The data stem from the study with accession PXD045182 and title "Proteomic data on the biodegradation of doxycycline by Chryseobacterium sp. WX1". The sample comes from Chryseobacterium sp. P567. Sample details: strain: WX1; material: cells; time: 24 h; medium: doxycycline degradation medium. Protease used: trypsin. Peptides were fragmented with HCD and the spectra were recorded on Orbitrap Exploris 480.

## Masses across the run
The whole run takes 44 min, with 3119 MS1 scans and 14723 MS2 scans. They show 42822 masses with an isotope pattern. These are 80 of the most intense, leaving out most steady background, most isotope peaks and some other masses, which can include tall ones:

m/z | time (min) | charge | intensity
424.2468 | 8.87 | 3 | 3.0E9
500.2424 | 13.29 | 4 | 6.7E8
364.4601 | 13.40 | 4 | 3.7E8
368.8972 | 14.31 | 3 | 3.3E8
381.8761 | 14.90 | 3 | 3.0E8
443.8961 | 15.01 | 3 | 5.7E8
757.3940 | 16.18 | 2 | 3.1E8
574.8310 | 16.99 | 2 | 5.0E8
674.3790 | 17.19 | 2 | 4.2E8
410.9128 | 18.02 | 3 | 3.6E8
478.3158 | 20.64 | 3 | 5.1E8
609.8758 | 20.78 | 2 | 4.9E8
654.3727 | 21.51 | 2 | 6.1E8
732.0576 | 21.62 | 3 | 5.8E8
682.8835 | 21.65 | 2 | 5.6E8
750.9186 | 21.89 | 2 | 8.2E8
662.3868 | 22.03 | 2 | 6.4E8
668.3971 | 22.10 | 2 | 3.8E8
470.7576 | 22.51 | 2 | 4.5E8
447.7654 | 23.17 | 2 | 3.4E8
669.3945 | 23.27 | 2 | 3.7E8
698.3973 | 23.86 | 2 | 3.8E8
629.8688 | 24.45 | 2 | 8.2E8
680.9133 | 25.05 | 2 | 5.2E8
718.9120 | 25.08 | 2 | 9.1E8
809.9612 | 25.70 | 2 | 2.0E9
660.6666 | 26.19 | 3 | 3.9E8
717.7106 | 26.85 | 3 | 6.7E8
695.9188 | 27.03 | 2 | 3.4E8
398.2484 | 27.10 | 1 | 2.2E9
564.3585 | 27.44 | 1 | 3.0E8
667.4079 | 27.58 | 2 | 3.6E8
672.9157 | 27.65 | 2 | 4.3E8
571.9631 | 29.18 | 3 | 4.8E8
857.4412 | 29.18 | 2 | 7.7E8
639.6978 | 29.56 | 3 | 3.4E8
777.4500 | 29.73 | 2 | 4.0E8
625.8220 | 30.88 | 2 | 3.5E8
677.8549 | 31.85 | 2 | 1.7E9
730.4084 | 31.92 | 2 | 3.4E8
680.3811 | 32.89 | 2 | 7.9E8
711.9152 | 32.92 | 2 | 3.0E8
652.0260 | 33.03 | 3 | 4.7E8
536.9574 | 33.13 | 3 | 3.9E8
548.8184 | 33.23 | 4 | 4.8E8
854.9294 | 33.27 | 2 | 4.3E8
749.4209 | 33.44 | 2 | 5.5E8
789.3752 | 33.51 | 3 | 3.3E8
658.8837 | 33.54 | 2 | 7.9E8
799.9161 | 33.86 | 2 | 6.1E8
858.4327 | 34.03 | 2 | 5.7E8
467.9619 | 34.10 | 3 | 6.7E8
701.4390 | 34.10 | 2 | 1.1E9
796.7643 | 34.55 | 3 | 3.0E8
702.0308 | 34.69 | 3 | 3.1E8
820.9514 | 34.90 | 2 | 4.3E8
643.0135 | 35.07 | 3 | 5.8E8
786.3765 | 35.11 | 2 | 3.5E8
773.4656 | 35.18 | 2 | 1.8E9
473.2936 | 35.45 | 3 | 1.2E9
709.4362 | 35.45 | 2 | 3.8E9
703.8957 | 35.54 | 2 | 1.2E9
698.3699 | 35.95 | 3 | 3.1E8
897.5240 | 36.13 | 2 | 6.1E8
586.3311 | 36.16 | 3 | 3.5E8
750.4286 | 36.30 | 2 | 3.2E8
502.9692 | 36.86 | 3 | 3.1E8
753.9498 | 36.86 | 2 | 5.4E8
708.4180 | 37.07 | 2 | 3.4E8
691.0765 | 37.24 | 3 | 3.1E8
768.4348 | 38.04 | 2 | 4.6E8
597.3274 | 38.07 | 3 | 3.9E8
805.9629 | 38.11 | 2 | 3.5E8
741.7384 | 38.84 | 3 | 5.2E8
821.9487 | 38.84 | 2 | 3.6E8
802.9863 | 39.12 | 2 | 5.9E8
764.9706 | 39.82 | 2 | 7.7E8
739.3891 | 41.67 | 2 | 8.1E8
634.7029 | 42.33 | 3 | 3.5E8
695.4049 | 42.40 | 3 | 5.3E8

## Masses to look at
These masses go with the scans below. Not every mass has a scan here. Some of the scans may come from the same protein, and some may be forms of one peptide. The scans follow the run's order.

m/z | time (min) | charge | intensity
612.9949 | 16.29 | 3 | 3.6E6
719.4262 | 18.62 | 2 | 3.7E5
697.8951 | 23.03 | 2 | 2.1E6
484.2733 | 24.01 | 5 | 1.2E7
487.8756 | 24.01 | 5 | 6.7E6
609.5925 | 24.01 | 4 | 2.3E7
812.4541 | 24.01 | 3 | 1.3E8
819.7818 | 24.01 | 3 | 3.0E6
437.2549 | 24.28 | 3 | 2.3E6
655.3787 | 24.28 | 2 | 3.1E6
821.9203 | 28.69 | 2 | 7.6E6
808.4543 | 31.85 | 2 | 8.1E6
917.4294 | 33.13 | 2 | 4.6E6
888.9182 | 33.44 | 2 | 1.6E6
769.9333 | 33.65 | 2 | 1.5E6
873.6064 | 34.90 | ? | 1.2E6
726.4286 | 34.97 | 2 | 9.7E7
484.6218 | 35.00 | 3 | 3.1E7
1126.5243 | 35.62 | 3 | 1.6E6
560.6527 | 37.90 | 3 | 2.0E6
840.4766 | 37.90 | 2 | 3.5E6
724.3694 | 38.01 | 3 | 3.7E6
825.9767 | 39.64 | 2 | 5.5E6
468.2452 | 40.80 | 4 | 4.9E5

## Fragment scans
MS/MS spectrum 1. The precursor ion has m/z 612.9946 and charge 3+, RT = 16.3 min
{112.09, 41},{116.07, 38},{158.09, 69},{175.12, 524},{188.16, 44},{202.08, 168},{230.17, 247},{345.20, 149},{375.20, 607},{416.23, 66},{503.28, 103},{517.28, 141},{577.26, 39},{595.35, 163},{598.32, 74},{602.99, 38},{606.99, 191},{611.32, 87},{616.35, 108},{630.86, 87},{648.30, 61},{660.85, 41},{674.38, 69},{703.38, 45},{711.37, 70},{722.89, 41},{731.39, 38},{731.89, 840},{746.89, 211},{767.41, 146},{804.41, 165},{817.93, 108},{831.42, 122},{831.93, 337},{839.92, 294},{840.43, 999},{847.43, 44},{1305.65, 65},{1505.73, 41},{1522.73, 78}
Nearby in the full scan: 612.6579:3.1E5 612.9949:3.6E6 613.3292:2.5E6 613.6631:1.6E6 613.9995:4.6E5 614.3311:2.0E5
Ranking:
1. (tmt)-DATVSEK(tmt)ASDAER 99%
From: OmpA family protein (EU348_11990, A0A411DNB2, Chryseobacterium indologenes)
Annotated peaks:
mz,ion
112.09,immonium R-17
158.09,y1-17
175.12,y1
230.17,tag ion
345.20,b1
375.20,y3
416.23,b2
503.28,y7^2+
517.28,b3
577.26,y5
595.35,b7^2+
606.99,precursor-18^3+
611.32,y9^2+
616.35,b4
630.86,b8^2+
648.30,y6
660.85,y10^2+
674.38,b9^2+
703.38,b5
711.37,y11^2+
722.89,b10-18^2+
731.89,b10^2+
746.89,y12^2+
767.41,b11^2+
831.93,b12^2+

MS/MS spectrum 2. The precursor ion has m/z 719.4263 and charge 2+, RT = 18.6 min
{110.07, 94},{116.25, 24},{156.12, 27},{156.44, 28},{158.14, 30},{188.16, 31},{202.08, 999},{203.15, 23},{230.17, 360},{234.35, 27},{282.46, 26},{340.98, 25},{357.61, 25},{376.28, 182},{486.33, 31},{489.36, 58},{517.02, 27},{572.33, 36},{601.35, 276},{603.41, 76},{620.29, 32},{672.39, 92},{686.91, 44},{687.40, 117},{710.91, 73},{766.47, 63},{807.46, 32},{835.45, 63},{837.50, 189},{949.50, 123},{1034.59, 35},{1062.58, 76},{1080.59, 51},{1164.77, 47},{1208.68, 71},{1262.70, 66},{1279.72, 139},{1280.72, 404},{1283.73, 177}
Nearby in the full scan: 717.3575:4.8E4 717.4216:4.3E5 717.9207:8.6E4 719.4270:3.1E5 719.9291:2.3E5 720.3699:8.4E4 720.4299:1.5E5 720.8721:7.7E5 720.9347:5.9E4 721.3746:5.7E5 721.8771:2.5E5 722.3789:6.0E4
Ranking:
1. (tmt)-KGADAYNLK(tmt) 55%
2. K(tmt)GADAYNLK(tmt) 45%
These differ only in where the modification sits.
From: OmpA family protein (EU348_11990, A0A411DNB2, Chryseobacterium indologenes)
Annotated peaks (best match):
mz,ion
230.17,tag ion
376.28,y1
486.33,b3
489.36,y2
601.35,b4
603.41,y3
672.39,b5
710.91,precursor-17^2+
766.47,y4
807.46,a6
835.45,b6
837.50,y5
949.50,b7
1034.59,a8
1062.58,b8
1080.59,y8

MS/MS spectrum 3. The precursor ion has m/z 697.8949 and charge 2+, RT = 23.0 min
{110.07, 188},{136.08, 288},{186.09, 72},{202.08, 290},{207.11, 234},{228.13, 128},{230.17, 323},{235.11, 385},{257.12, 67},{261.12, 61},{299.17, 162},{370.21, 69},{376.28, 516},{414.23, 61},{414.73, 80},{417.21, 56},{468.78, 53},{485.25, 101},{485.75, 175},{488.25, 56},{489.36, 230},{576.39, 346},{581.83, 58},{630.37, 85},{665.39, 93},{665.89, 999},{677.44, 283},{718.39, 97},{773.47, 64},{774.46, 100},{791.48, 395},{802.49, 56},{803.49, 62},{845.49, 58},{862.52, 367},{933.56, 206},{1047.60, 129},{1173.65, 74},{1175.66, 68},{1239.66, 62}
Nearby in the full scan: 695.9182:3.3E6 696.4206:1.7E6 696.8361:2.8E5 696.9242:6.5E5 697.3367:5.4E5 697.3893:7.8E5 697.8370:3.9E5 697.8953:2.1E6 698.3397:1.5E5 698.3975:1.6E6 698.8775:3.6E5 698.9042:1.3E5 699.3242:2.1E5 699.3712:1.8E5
Ranking:
1. YALNAANTSIK(tmt) 99%
From: Beta-lactamase (EG352_15840, A0AAD0YYF0, Chryseobacterium indologenes)
Annotated peaks:
mz,ion
136.08,immonium Y
186.09,int NA
207.11,a2
228.13,int LN
230.17,tag ion
235.11,b2
257.12,int NAA
299.17,int ALN
370.21,int ALNA
376.28,y1
489.36,y2
576.39,y3
677.44,y4
773.47,y5-18
774.46,y5-17
791.48,y5
845.49,y6-17
862.52,y6
933.56,y7
1047.60,y8

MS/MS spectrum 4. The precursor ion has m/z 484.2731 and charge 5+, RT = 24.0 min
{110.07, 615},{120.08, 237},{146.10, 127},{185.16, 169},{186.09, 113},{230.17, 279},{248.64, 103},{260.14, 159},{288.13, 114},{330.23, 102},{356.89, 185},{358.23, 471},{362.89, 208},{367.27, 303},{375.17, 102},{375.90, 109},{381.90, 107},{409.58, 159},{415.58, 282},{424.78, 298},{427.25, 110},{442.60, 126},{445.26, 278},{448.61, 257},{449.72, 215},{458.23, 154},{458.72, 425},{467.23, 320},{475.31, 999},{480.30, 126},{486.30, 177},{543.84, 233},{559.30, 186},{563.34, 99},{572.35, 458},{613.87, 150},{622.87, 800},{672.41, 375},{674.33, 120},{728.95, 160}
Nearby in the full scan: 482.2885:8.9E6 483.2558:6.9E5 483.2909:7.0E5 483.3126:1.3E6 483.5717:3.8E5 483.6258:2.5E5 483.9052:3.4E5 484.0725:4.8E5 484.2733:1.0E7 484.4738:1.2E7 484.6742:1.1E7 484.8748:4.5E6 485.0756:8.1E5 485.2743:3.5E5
Ranking:
1. (tmt)-QSNDGT(-h2o)FLVTGHTDK(tmt)K(tmt) 85%
2. something else 15%
From: OmpA family protein (EU348_11990, A0A411DNB2, Chryseobacterium indologenes)
Annotated peaks:
mz,ion
110.07,immonium H
120.08,immonium F
230.17,tag ion
288.13,int GT(-h2o)F
330.23,a1
358.23,b1
362.89,y5^3+
367.27,y2^2+
381.90,y6^3+
415.58,y7^3+
424.78,y3^2+
427.25,b2-18
445.26,b2
448.61,y8^3+
475.31,y4^2+
486.30,y9^3+
543.84,y5^2+
559.30,b3
563.34,y6-18^2+
572.35,y6^2+
613.87,y7-18^2+
622.87,y7^2+
672.41,y8^2+
674.33,b4
728.95,y9^2+

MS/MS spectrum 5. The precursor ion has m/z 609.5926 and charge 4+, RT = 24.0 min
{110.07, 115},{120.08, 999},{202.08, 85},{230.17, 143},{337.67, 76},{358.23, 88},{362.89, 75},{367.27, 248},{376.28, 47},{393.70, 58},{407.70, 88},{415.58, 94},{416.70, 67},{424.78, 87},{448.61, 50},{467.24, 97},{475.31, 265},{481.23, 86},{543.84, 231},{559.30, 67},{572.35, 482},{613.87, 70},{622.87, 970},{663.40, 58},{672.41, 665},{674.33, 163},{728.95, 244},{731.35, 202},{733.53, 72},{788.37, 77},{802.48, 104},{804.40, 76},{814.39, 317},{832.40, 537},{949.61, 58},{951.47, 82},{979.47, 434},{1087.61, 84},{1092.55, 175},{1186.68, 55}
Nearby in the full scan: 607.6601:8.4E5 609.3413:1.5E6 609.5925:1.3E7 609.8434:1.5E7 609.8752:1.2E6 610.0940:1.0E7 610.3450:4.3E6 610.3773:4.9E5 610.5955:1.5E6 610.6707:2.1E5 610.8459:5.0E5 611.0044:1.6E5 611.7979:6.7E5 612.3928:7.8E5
Relative to scan 4, the neutral mass is about 18.01 Da heavier. Recurring here: that scan's y5^2+, y5^3+, y6^2+, y7^2+, y7^3+, y8^2+, y8^3+ and y9^2+.
Ranking:
1. (tmt)-QSNDGTFLVTGHTDK(tmt)K(tmt) 99%
From: OmpA family protein (EU348_11990, A0A411DNB2, Chryseobacterium indologenes)
Annotated peaks:
mz,ion
110.07,immonium H
120.08,immonium F
230.17,tag ion
358.23,b1
362.89,y5^3+
367.27,y2^2+
376.28,y1
415.58,y7^3+
424.78,y3^2+
448.61,y8^3+
475.31,y4^2+
543.84,y5^2+
559.30,b3
572.35,y6^2+
613.87,y7-18^2+
622.87,y7^2+
663.40,y8-18^2+
672.41,y8^2+
674.33,b4
728.95,y9^2+
731.35,b5
733.53,y2
802.48,y10^2+
804.40,a6
814.39,b6-18
832.40,b6
949.61,y4
951.47,a7
979.47,b7
1092.55,b8

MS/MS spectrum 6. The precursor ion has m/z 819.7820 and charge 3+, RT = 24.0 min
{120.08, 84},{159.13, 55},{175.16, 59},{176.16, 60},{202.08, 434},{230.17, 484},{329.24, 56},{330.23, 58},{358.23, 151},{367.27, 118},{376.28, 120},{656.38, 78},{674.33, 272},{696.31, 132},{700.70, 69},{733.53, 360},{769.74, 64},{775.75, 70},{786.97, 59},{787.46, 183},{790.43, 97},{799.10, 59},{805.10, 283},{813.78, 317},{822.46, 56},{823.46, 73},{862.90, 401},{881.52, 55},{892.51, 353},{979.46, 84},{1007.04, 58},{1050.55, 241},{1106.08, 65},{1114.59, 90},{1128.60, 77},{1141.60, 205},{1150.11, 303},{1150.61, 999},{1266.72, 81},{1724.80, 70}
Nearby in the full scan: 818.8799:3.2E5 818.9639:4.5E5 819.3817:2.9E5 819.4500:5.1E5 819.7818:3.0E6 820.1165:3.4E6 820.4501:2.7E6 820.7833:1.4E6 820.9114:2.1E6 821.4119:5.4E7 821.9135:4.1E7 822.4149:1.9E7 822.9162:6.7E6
Ranking:
1. (tmt)-QSNDGTFLVTGHTDK(tmt)K(tmt) plus a sodium ion in place of a proton (+21.982 Da), site not determined 40%
2. something else 60%
From: OmpA family protein (EU348_11990, A0A411DNB2, Chryseobacterium indologenes), if the peptide is right
Annotated peaks:
mz,ion
120.08,immonium F
230.17,tag ion
330.23,a1
358.23,b1
367.27,y2^2+
376.28,y1
674.33,b4
733.53,y2
813.78,precursor-18^3+
862.90,b14^2+
892.51,y12^2+
979.46,b7
1007.04,y14^2+
1050.55,y15^2+
1266.72,y7
1724.80,b14

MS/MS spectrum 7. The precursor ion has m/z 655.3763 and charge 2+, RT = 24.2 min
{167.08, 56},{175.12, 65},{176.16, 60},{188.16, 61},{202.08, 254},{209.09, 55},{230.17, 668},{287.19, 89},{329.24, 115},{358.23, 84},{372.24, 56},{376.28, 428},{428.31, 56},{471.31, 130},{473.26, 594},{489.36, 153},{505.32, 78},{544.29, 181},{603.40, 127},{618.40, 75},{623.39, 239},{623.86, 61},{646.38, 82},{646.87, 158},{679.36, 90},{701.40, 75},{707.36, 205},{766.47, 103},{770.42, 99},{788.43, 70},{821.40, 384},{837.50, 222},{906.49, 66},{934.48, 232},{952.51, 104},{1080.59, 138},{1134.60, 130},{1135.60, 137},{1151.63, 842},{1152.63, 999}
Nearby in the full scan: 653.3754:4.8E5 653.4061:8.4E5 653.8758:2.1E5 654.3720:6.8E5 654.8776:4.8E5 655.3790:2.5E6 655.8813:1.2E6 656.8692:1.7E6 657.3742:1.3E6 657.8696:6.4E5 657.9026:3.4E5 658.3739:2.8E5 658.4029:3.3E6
Ranking:
1. (tmt)-GADAYNLK(tmt) 99%
From: OmpA family protein (EU348_11990, A0A411DNB2, Chryseobacterium indologenes)
Annotated peaks:
mz,ion
230.17,tag ion
287.19,b1
358.23,b2
376.28,y1
473.26,b3
489.36,y2
544.29,b4
603.40,y3
646.87,precursor-17^2+
679.36,a5
707.36,b5
766.47,y4
821.40,b6
837.50,y5
906.49,a7
934.48,b7

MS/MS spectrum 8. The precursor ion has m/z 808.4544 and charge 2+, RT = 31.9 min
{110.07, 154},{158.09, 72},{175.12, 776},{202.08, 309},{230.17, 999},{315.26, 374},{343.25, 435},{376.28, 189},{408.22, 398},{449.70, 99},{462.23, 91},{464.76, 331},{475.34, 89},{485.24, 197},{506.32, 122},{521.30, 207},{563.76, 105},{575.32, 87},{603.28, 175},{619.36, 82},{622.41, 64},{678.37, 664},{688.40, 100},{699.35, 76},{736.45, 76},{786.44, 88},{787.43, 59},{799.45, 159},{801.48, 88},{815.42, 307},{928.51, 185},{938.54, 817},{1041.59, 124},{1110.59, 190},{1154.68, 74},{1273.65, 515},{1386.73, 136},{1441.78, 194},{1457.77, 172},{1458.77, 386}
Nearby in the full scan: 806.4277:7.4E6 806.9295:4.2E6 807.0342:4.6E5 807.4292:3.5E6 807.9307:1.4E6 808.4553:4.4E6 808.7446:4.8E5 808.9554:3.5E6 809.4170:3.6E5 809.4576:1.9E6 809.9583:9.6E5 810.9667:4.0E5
Ranking:
1. (tmt)-IYGDHLLLTADR 99%
From: Polyphosphate kinase (ppk1, A0A411DJF4, Chryseobacterium indologenes)
Annotated peaks:
mz,ion
110.07,immonium H
158.09,y1-17
175.12,y1
230.17,tag ion
315.26,a1
343.25,b1
462.23,y4
464.76,b6^2+
506.32,b2
521.30,b7^2+
575.32,y5
619.36,b9-18^2+
678.37,b4
688.40,y6
787.43,a5
799.45,precursor-18^2+
801.48,y7
815.42,b5
928.51,b6
938.54,y8
1041.59,b7
1110.59,y10
1154.68,b8
1273.65,y11
1441.78,b11

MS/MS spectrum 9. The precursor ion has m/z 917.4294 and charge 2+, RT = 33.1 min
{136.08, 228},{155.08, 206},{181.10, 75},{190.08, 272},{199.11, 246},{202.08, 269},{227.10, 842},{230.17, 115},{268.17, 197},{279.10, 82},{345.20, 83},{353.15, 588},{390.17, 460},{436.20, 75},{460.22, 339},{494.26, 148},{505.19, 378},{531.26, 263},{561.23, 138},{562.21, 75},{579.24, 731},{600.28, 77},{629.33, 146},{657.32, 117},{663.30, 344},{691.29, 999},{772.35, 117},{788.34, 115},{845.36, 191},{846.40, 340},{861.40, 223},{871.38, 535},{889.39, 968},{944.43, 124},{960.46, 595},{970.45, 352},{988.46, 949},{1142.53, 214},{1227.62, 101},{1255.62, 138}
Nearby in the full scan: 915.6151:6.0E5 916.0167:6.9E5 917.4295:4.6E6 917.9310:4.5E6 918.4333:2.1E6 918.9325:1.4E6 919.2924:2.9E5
Ranking:
1. (tmt)-DDAC(cam)PTVPGLPEYNG 99%
From: OmpA family protein (EU348_11990, A0A411DNB2, Chryseobacterium indologenes)
Annotated peaks:
mz,ion
136.08,immonium Y
155.08,int PG
181.10,int PT-18
190.08,y2
199.11,int PT
227.10,int PE
230.17,tag ion
268.17,int PGL
345.20,b1
353.15,y3
390.17,int PEY
460.22,b2
494.26,int PGLPE
531.26,b3
561.23,y5-18
562.21,y5-17
579.24,y5
657.32,int PGLPEY
663.30,a4
691.29,b4
788.34,b5
846.40,y8
861.40,a6
871.38,b6-18
889.39,b6
960.46,a7
970.45,b7-18
988.46,b7
1142.53,b9
1227.62,a10
1255.62,b10

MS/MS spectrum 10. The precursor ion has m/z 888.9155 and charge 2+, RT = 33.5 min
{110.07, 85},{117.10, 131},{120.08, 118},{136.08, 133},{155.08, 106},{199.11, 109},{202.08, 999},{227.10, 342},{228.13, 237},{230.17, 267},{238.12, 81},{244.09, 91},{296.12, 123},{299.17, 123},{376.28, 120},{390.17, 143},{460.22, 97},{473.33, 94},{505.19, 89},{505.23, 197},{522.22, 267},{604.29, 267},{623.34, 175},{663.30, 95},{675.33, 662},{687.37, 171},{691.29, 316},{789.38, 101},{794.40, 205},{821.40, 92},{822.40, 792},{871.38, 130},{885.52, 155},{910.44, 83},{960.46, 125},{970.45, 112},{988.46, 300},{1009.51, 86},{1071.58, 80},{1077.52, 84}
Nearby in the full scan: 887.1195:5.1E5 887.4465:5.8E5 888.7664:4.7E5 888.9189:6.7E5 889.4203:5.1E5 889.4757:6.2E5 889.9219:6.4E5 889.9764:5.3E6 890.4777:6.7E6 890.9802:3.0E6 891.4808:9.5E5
Relative to scan 9, the neutral mass is about 57.03 Da lighter. Recurring here: scan 9's b2, b4 and b7. Moved by the same mass: scan 9's y3 to 296.12 (y2 here), y5 to 522.22 (y4 here), y8 to 789.38 (y7 here).
Ranking:
1. (tmt)-DDAC(cam)PTVPGLPEYN 70%
2. something else 30%
From: OmpA family protein (EU348_11990, A0A411DNB2, Chryseobacterium indologenes), if the peptide is right
Annotated peaks:
mz,ion
136.08,immonium Y
230.17,tag ion
296.12,y2
390.17,int PEY
460.22,b2
505.19,y4-17
522.22,y4
663.30,a4
691.29,b4
789.38,y7
871.38,b6-18
960.46,a7
970.45,b7-18
988.46,b7

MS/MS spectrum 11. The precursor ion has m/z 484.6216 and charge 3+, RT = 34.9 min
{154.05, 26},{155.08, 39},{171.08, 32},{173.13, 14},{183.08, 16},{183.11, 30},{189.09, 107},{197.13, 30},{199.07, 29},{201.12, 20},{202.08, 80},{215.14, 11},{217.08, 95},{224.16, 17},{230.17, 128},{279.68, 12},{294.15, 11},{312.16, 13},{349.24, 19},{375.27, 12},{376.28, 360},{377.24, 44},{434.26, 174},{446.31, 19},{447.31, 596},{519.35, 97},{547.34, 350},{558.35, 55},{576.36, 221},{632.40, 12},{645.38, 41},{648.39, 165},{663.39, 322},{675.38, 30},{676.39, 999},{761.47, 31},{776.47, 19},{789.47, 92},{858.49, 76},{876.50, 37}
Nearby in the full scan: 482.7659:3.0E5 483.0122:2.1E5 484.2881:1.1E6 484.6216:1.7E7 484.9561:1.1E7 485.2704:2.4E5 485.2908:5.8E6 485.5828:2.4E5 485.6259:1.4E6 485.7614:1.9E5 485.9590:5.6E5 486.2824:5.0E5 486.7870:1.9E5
Ranking:
1. (tmt)-FGLEISEAK(tmt) 99%
From: Pyridoxal phosphate homeostasis protein (EU348_21550, A0A411DT85, Chryseobacterium indologenes)
Annotated peaks:
mz,ion
173.13,int IS-28
183.11,int IS-18
189.09,int SE-28
199.07,int SE-18
201.12,int IS
217.08,int SE
224.16,y2^2+
230.17,tag ion
279.68,y3-18^2+
349.24,a1
376.28,y1
377.24,b1
434.26,b2
447.31,y2
519.35,a3
547.34,b3
558.35,y3-18
576.36,y3
645.38,y4-18
648.39,a4
663.39,y4
676.39,b4
761.47,a5
776.47,y5
789.47,b5
858.49,b6-18
876.50,b6

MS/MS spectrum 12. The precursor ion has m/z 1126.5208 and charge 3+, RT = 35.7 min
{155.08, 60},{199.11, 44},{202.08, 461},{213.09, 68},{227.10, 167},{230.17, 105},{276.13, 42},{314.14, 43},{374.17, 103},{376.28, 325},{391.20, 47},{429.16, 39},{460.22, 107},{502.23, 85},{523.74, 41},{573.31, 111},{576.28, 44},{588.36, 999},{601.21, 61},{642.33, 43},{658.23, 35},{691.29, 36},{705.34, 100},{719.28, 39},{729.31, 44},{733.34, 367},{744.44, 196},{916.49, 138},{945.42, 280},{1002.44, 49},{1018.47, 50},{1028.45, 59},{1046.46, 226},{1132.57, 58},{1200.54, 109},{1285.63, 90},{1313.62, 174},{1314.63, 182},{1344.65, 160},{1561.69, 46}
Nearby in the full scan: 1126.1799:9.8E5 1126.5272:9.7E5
Ranking:
1. (tmt)-DDLC(cam)PDTPGLPEFQGC(cam)PDTDGDGVPDK(tmt) with an M+2 precursor 99%
From: OmpA family protein (EU348_11990, A0A411DNB2, Chryseobacterium indologenes)
Annotated peaks:
mz,ion
155.08,int PG
199.11,int TP
213.09,int PD
227.10,int PE
230.17,tag ion
276.13,int FQ
314.14,int PDT
374.17,int PEF
376.28,y1
429.16,int PDTD
460.22,b2
502.23,int PEFQ
573.31,b3
588.36,y3
601.21,int PDTDGD
705.34,a4
719.28,int PEFQGC(cam)
733.34,b4
744.44,y5
916.49,y7
945.42,b6
1018.47,a7
1028.45,b7-18
1046.46,b7
1132.57,y9
1200.54,b9
1285.63,a10
1313.62,b10
1314.63,b10 isotope
1344.65,y11
1561.69,y13

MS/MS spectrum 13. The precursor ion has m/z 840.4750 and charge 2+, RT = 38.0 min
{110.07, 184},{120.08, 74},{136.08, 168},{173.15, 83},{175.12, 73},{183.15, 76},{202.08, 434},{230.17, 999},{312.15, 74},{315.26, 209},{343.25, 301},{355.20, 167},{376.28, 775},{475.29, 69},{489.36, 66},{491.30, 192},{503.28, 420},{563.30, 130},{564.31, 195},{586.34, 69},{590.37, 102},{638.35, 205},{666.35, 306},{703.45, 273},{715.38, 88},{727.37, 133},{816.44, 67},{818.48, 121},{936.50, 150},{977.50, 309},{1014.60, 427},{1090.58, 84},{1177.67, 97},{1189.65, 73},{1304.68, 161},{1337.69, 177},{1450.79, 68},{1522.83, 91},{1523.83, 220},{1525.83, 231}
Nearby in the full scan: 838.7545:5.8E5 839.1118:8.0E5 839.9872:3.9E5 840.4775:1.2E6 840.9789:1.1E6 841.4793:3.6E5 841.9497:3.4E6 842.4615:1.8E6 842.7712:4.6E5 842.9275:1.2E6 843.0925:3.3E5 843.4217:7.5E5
Ranking:
1. (tmt)-IC(cam)YPVDLVDK(tmt) 99%
From: Uncharacterized protein (EU348_12405, A0A411DNS6, Chryseobacterium indologenes)
Annotated peaks:
mz,ion
136.08,immonium Y
230.17,tag ion
312.15,int PVD
315.26,a1
343.25,b1
376.28,y1
475.29,a2
491.30,y2
503.28,b2
590.37,y3
638.35,a3
666.35,b3
703.45,y4
818.48,y5
977.50,b6
1014.60,y7
1090.58,b7
1177.67,y8
1189.65,b8
1304.68,b9
1337.69,y9

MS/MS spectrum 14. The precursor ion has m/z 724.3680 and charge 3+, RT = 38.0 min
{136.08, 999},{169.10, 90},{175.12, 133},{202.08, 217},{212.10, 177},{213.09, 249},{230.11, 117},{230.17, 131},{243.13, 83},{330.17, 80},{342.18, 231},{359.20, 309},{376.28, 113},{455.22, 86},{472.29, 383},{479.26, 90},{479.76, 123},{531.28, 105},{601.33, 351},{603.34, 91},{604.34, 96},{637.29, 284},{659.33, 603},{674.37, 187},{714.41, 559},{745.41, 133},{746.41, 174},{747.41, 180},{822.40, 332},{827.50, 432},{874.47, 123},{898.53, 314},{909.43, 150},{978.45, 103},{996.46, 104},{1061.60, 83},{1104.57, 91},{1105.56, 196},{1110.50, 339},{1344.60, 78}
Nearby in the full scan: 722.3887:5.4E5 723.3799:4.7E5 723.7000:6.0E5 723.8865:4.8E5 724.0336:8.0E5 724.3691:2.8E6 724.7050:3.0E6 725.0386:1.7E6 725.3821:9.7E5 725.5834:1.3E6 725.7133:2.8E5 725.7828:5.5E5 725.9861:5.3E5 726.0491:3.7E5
Ranking:
1. (tmt)-DWQYSSNYAIIEIPSR 99%
From: Polyphosphate kinase (ppk1, A0A411DJF4, Chryseobacterium indologenes)
Annotated peaks:
mz,ion
136.08,immonium Y
175.12,y1
230.17,tag ion
243.13,int IE
342.18,y3-17
359.20,y3
472.29,y4
531.28,b2
601.33,y5
659.33,b3
714.41,y6
822.40,b4
827.50,y7
898.53,y8
909.43,b5
978.45,b6-18
996.46,b6
1061.60,y9
1110.50,b7
1344.60,b9

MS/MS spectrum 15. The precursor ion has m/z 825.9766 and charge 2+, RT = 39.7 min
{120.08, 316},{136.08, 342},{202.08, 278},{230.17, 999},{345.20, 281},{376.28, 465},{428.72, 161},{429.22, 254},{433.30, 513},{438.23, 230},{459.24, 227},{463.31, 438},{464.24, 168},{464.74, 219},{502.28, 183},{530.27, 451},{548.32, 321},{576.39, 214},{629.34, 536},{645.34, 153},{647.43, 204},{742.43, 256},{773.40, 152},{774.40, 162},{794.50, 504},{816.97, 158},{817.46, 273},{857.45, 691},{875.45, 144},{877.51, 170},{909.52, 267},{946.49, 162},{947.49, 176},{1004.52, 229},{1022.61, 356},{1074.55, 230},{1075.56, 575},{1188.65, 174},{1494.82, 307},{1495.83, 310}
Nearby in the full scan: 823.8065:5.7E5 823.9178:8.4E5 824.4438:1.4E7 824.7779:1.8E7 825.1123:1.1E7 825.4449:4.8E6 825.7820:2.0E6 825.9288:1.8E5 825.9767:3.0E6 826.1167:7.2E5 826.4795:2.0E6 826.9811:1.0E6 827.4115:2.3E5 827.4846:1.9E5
Ranking:
1. (tmt)-DNAVLDFAISK(tmt) 99%
From: Uncharacterized protein (EU348_12405, A0A411DNS6, Chryseobacterium indologenes)
Annotated peaks:
mz,ion
120.08,immonium F
230.17,tag ion
345.20,b1
376.28,y1
459.24,b2
463.31,y2
502.28,a3
530.27,b3
576.39,y3
629.34,b4
647.43,y4
742.43,b5
794.50,y5
816.97,precursor-18^2+
817.46,precursor-17^2+
857.45,b6
909.52,y6
1004.52,b7
1022.61,y7
1075.56,b8
1188.65,b9

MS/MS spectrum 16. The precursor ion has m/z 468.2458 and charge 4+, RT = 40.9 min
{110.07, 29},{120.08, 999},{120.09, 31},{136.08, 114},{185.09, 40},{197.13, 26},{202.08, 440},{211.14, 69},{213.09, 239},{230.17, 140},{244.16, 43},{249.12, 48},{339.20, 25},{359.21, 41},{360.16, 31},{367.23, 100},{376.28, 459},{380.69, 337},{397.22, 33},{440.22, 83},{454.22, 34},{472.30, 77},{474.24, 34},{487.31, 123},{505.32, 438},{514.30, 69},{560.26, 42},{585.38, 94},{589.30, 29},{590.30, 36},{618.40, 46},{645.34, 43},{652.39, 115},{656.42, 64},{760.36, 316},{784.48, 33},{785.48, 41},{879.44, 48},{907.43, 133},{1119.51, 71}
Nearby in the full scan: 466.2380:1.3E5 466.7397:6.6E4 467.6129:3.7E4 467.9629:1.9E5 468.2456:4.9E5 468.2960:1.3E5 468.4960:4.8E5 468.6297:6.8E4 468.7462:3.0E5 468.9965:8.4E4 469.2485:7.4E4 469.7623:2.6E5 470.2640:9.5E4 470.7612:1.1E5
Ranking:
1. (tmt)-HFMDFPDVFEK(tmt) 99%
From: Polyphosphate kinase (ppk1, A0A411DJF4, Chryseobacterium indologenes)
Annotated peaks:
mz,ion
110.07,immonium H
120.08,immonium F
185.09,int PD-28
213.09,int PD
230.17,tag ion
244.16,y2-18^2+
360.16,int DFP
367.23,b1
376.28,y1
380.69,b4^2+
454.22,b5^2+
487.31,y2-18
505.32,y2
514.30,b2
560.26,b7^2+
645.34,b3
652.39,y3
760.36,b4
879.44,a5
907.43,b5
1119.51,b7

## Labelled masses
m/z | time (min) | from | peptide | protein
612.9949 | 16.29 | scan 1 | (tmt)-DATVSEK(tmt)ASDAER | OmpA family protein (A0A411DNB2)
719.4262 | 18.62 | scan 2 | (tmt)-KGADAYNLK(tmt) (site uncertain) | OmpA family protein (A0A411DNB2)
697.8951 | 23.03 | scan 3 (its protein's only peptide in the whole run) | YALNAANTSIK(tmt) | Beta-lactamase (A0AAD0YYF0) (rests on one peptide)
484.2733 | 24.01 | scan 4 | (tmt)-QSNDGT(-h2o)FLVTGHTDK(tmt)K(tmt) | OmpA family protein (A0A411DNB2)
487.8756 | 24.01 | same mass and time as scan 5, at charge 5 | (tmt)-QSNDGTFLVTGHTDK(tmt)K(tmt) | OmpA family protein (A0A411DNB2)
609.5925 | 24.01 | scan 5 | (tmt)-QSNDGTFLVTGHTDK(tmt)K(tmt) | OmpA family protein (A0A411DNB2)
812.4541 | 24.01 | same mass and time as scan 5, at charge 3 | (tmt)-QSNDGTFLVTGHTDK(tmt)K(tmt) | OmpA family protein (A0A411DNB2)
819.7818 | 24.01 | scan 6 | (tmt)-QSNDGTFLVTGHTDK(tmt)K(tmt) with a sodium ion in place of a proton (+21.982 Da) (unlocalised) (only a guess) | OmpA family protein (A0A411DNB2), if the peptide is right
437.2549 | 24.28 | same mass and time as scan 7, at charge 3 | (tmt)-GADAYNLK(tmt) | OmpA family protein (A0A411DNB2)
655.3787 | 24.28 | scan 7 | (tmt)-GADAYNLK(tmt) | OmpA family protein (A0A411DNB2)
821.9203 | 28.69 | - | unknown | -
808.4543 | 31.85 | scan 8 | (tmt)-IYGDHLLLTADR | ppk1
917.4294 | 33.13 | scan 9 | (tmt)-DDAC(cam)PTVPGLPEYNG | OmpA family protein (A0A411DNB2)
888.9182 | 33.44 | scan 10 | (tmt)-DDAC(cam)PTVPGLPEYN (uncertain) | OmpA family protein (A0A411DNB2), if the peptide is right
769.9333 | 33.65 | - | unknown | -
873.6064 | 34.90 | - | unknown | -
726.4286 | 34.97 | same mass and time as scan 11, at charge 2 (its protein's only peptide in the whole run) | (tmt)-FGLEISEAK(tmt) | Pyridoxal phosphate homeostasis protein (A0A411DT85) (rests on one peptide)
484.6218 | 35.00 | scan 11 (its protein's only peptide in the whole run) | (tmt)-FGLEISEAK(tmt) | Pyridoxal phosphate homeostasis protein (A0A411DT85) (rests on one peptide)
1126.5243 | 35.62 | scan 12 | (tmt)-DDLC(cam)PDTPGLPEFQGC(cam)PDTDGDGVPDK(tmt) with an M+2 precursor | OmpA family protein (A0A411DNB2)
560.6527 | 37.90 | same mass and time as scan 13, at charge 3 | (tmt)-IC(cam)YPVDLVDK(tmt) | Uncharacterized protein (A0A411DNS6)
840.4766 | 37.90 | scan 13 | (tmt)-IC(cam)YPVDLVDK(tmt) | Uncharacterized protein (A0A411DNS6)
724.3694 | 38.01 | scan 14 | (tmt)-DWQYSSNYAIIEIPSR | ppk1
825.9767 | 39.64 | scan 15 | (tmt)-DNAVLDFAISK(tmt) | Uncharacterized protein (A0A411DNS6)
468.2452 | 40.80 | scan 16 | (tmt)-HFMDFPDVFEK(tmt) | ppk1

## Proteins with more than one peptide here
- Scans 1, 2, 4, 5, 7, 9 and 12: 6 peptides of OmpA family protein (EU348_11990, A0A411DNB2, Chryseobacterium indologenes). These scans cover residues 241-267, 326-340, 385-408 and 440-452 of its 503 residues. Scans 6 and 10 may belong here too.
- Scans 8, 14 and 16: 3 peptides of Polyphosphate kinase (ppk1, A0A411DJF4, Chryseobacterium indologenes). These scans cover residues 165-180, 300-310 and 466-477 of its 690 residues.
- Scans 13 and 15: 2 peptides of Uncharacterized protein (EU348_12405, A0A411DNS6, Chryseobacterium indologenes). These scans cover residues 153-162 and 168-178 of its 251 residues.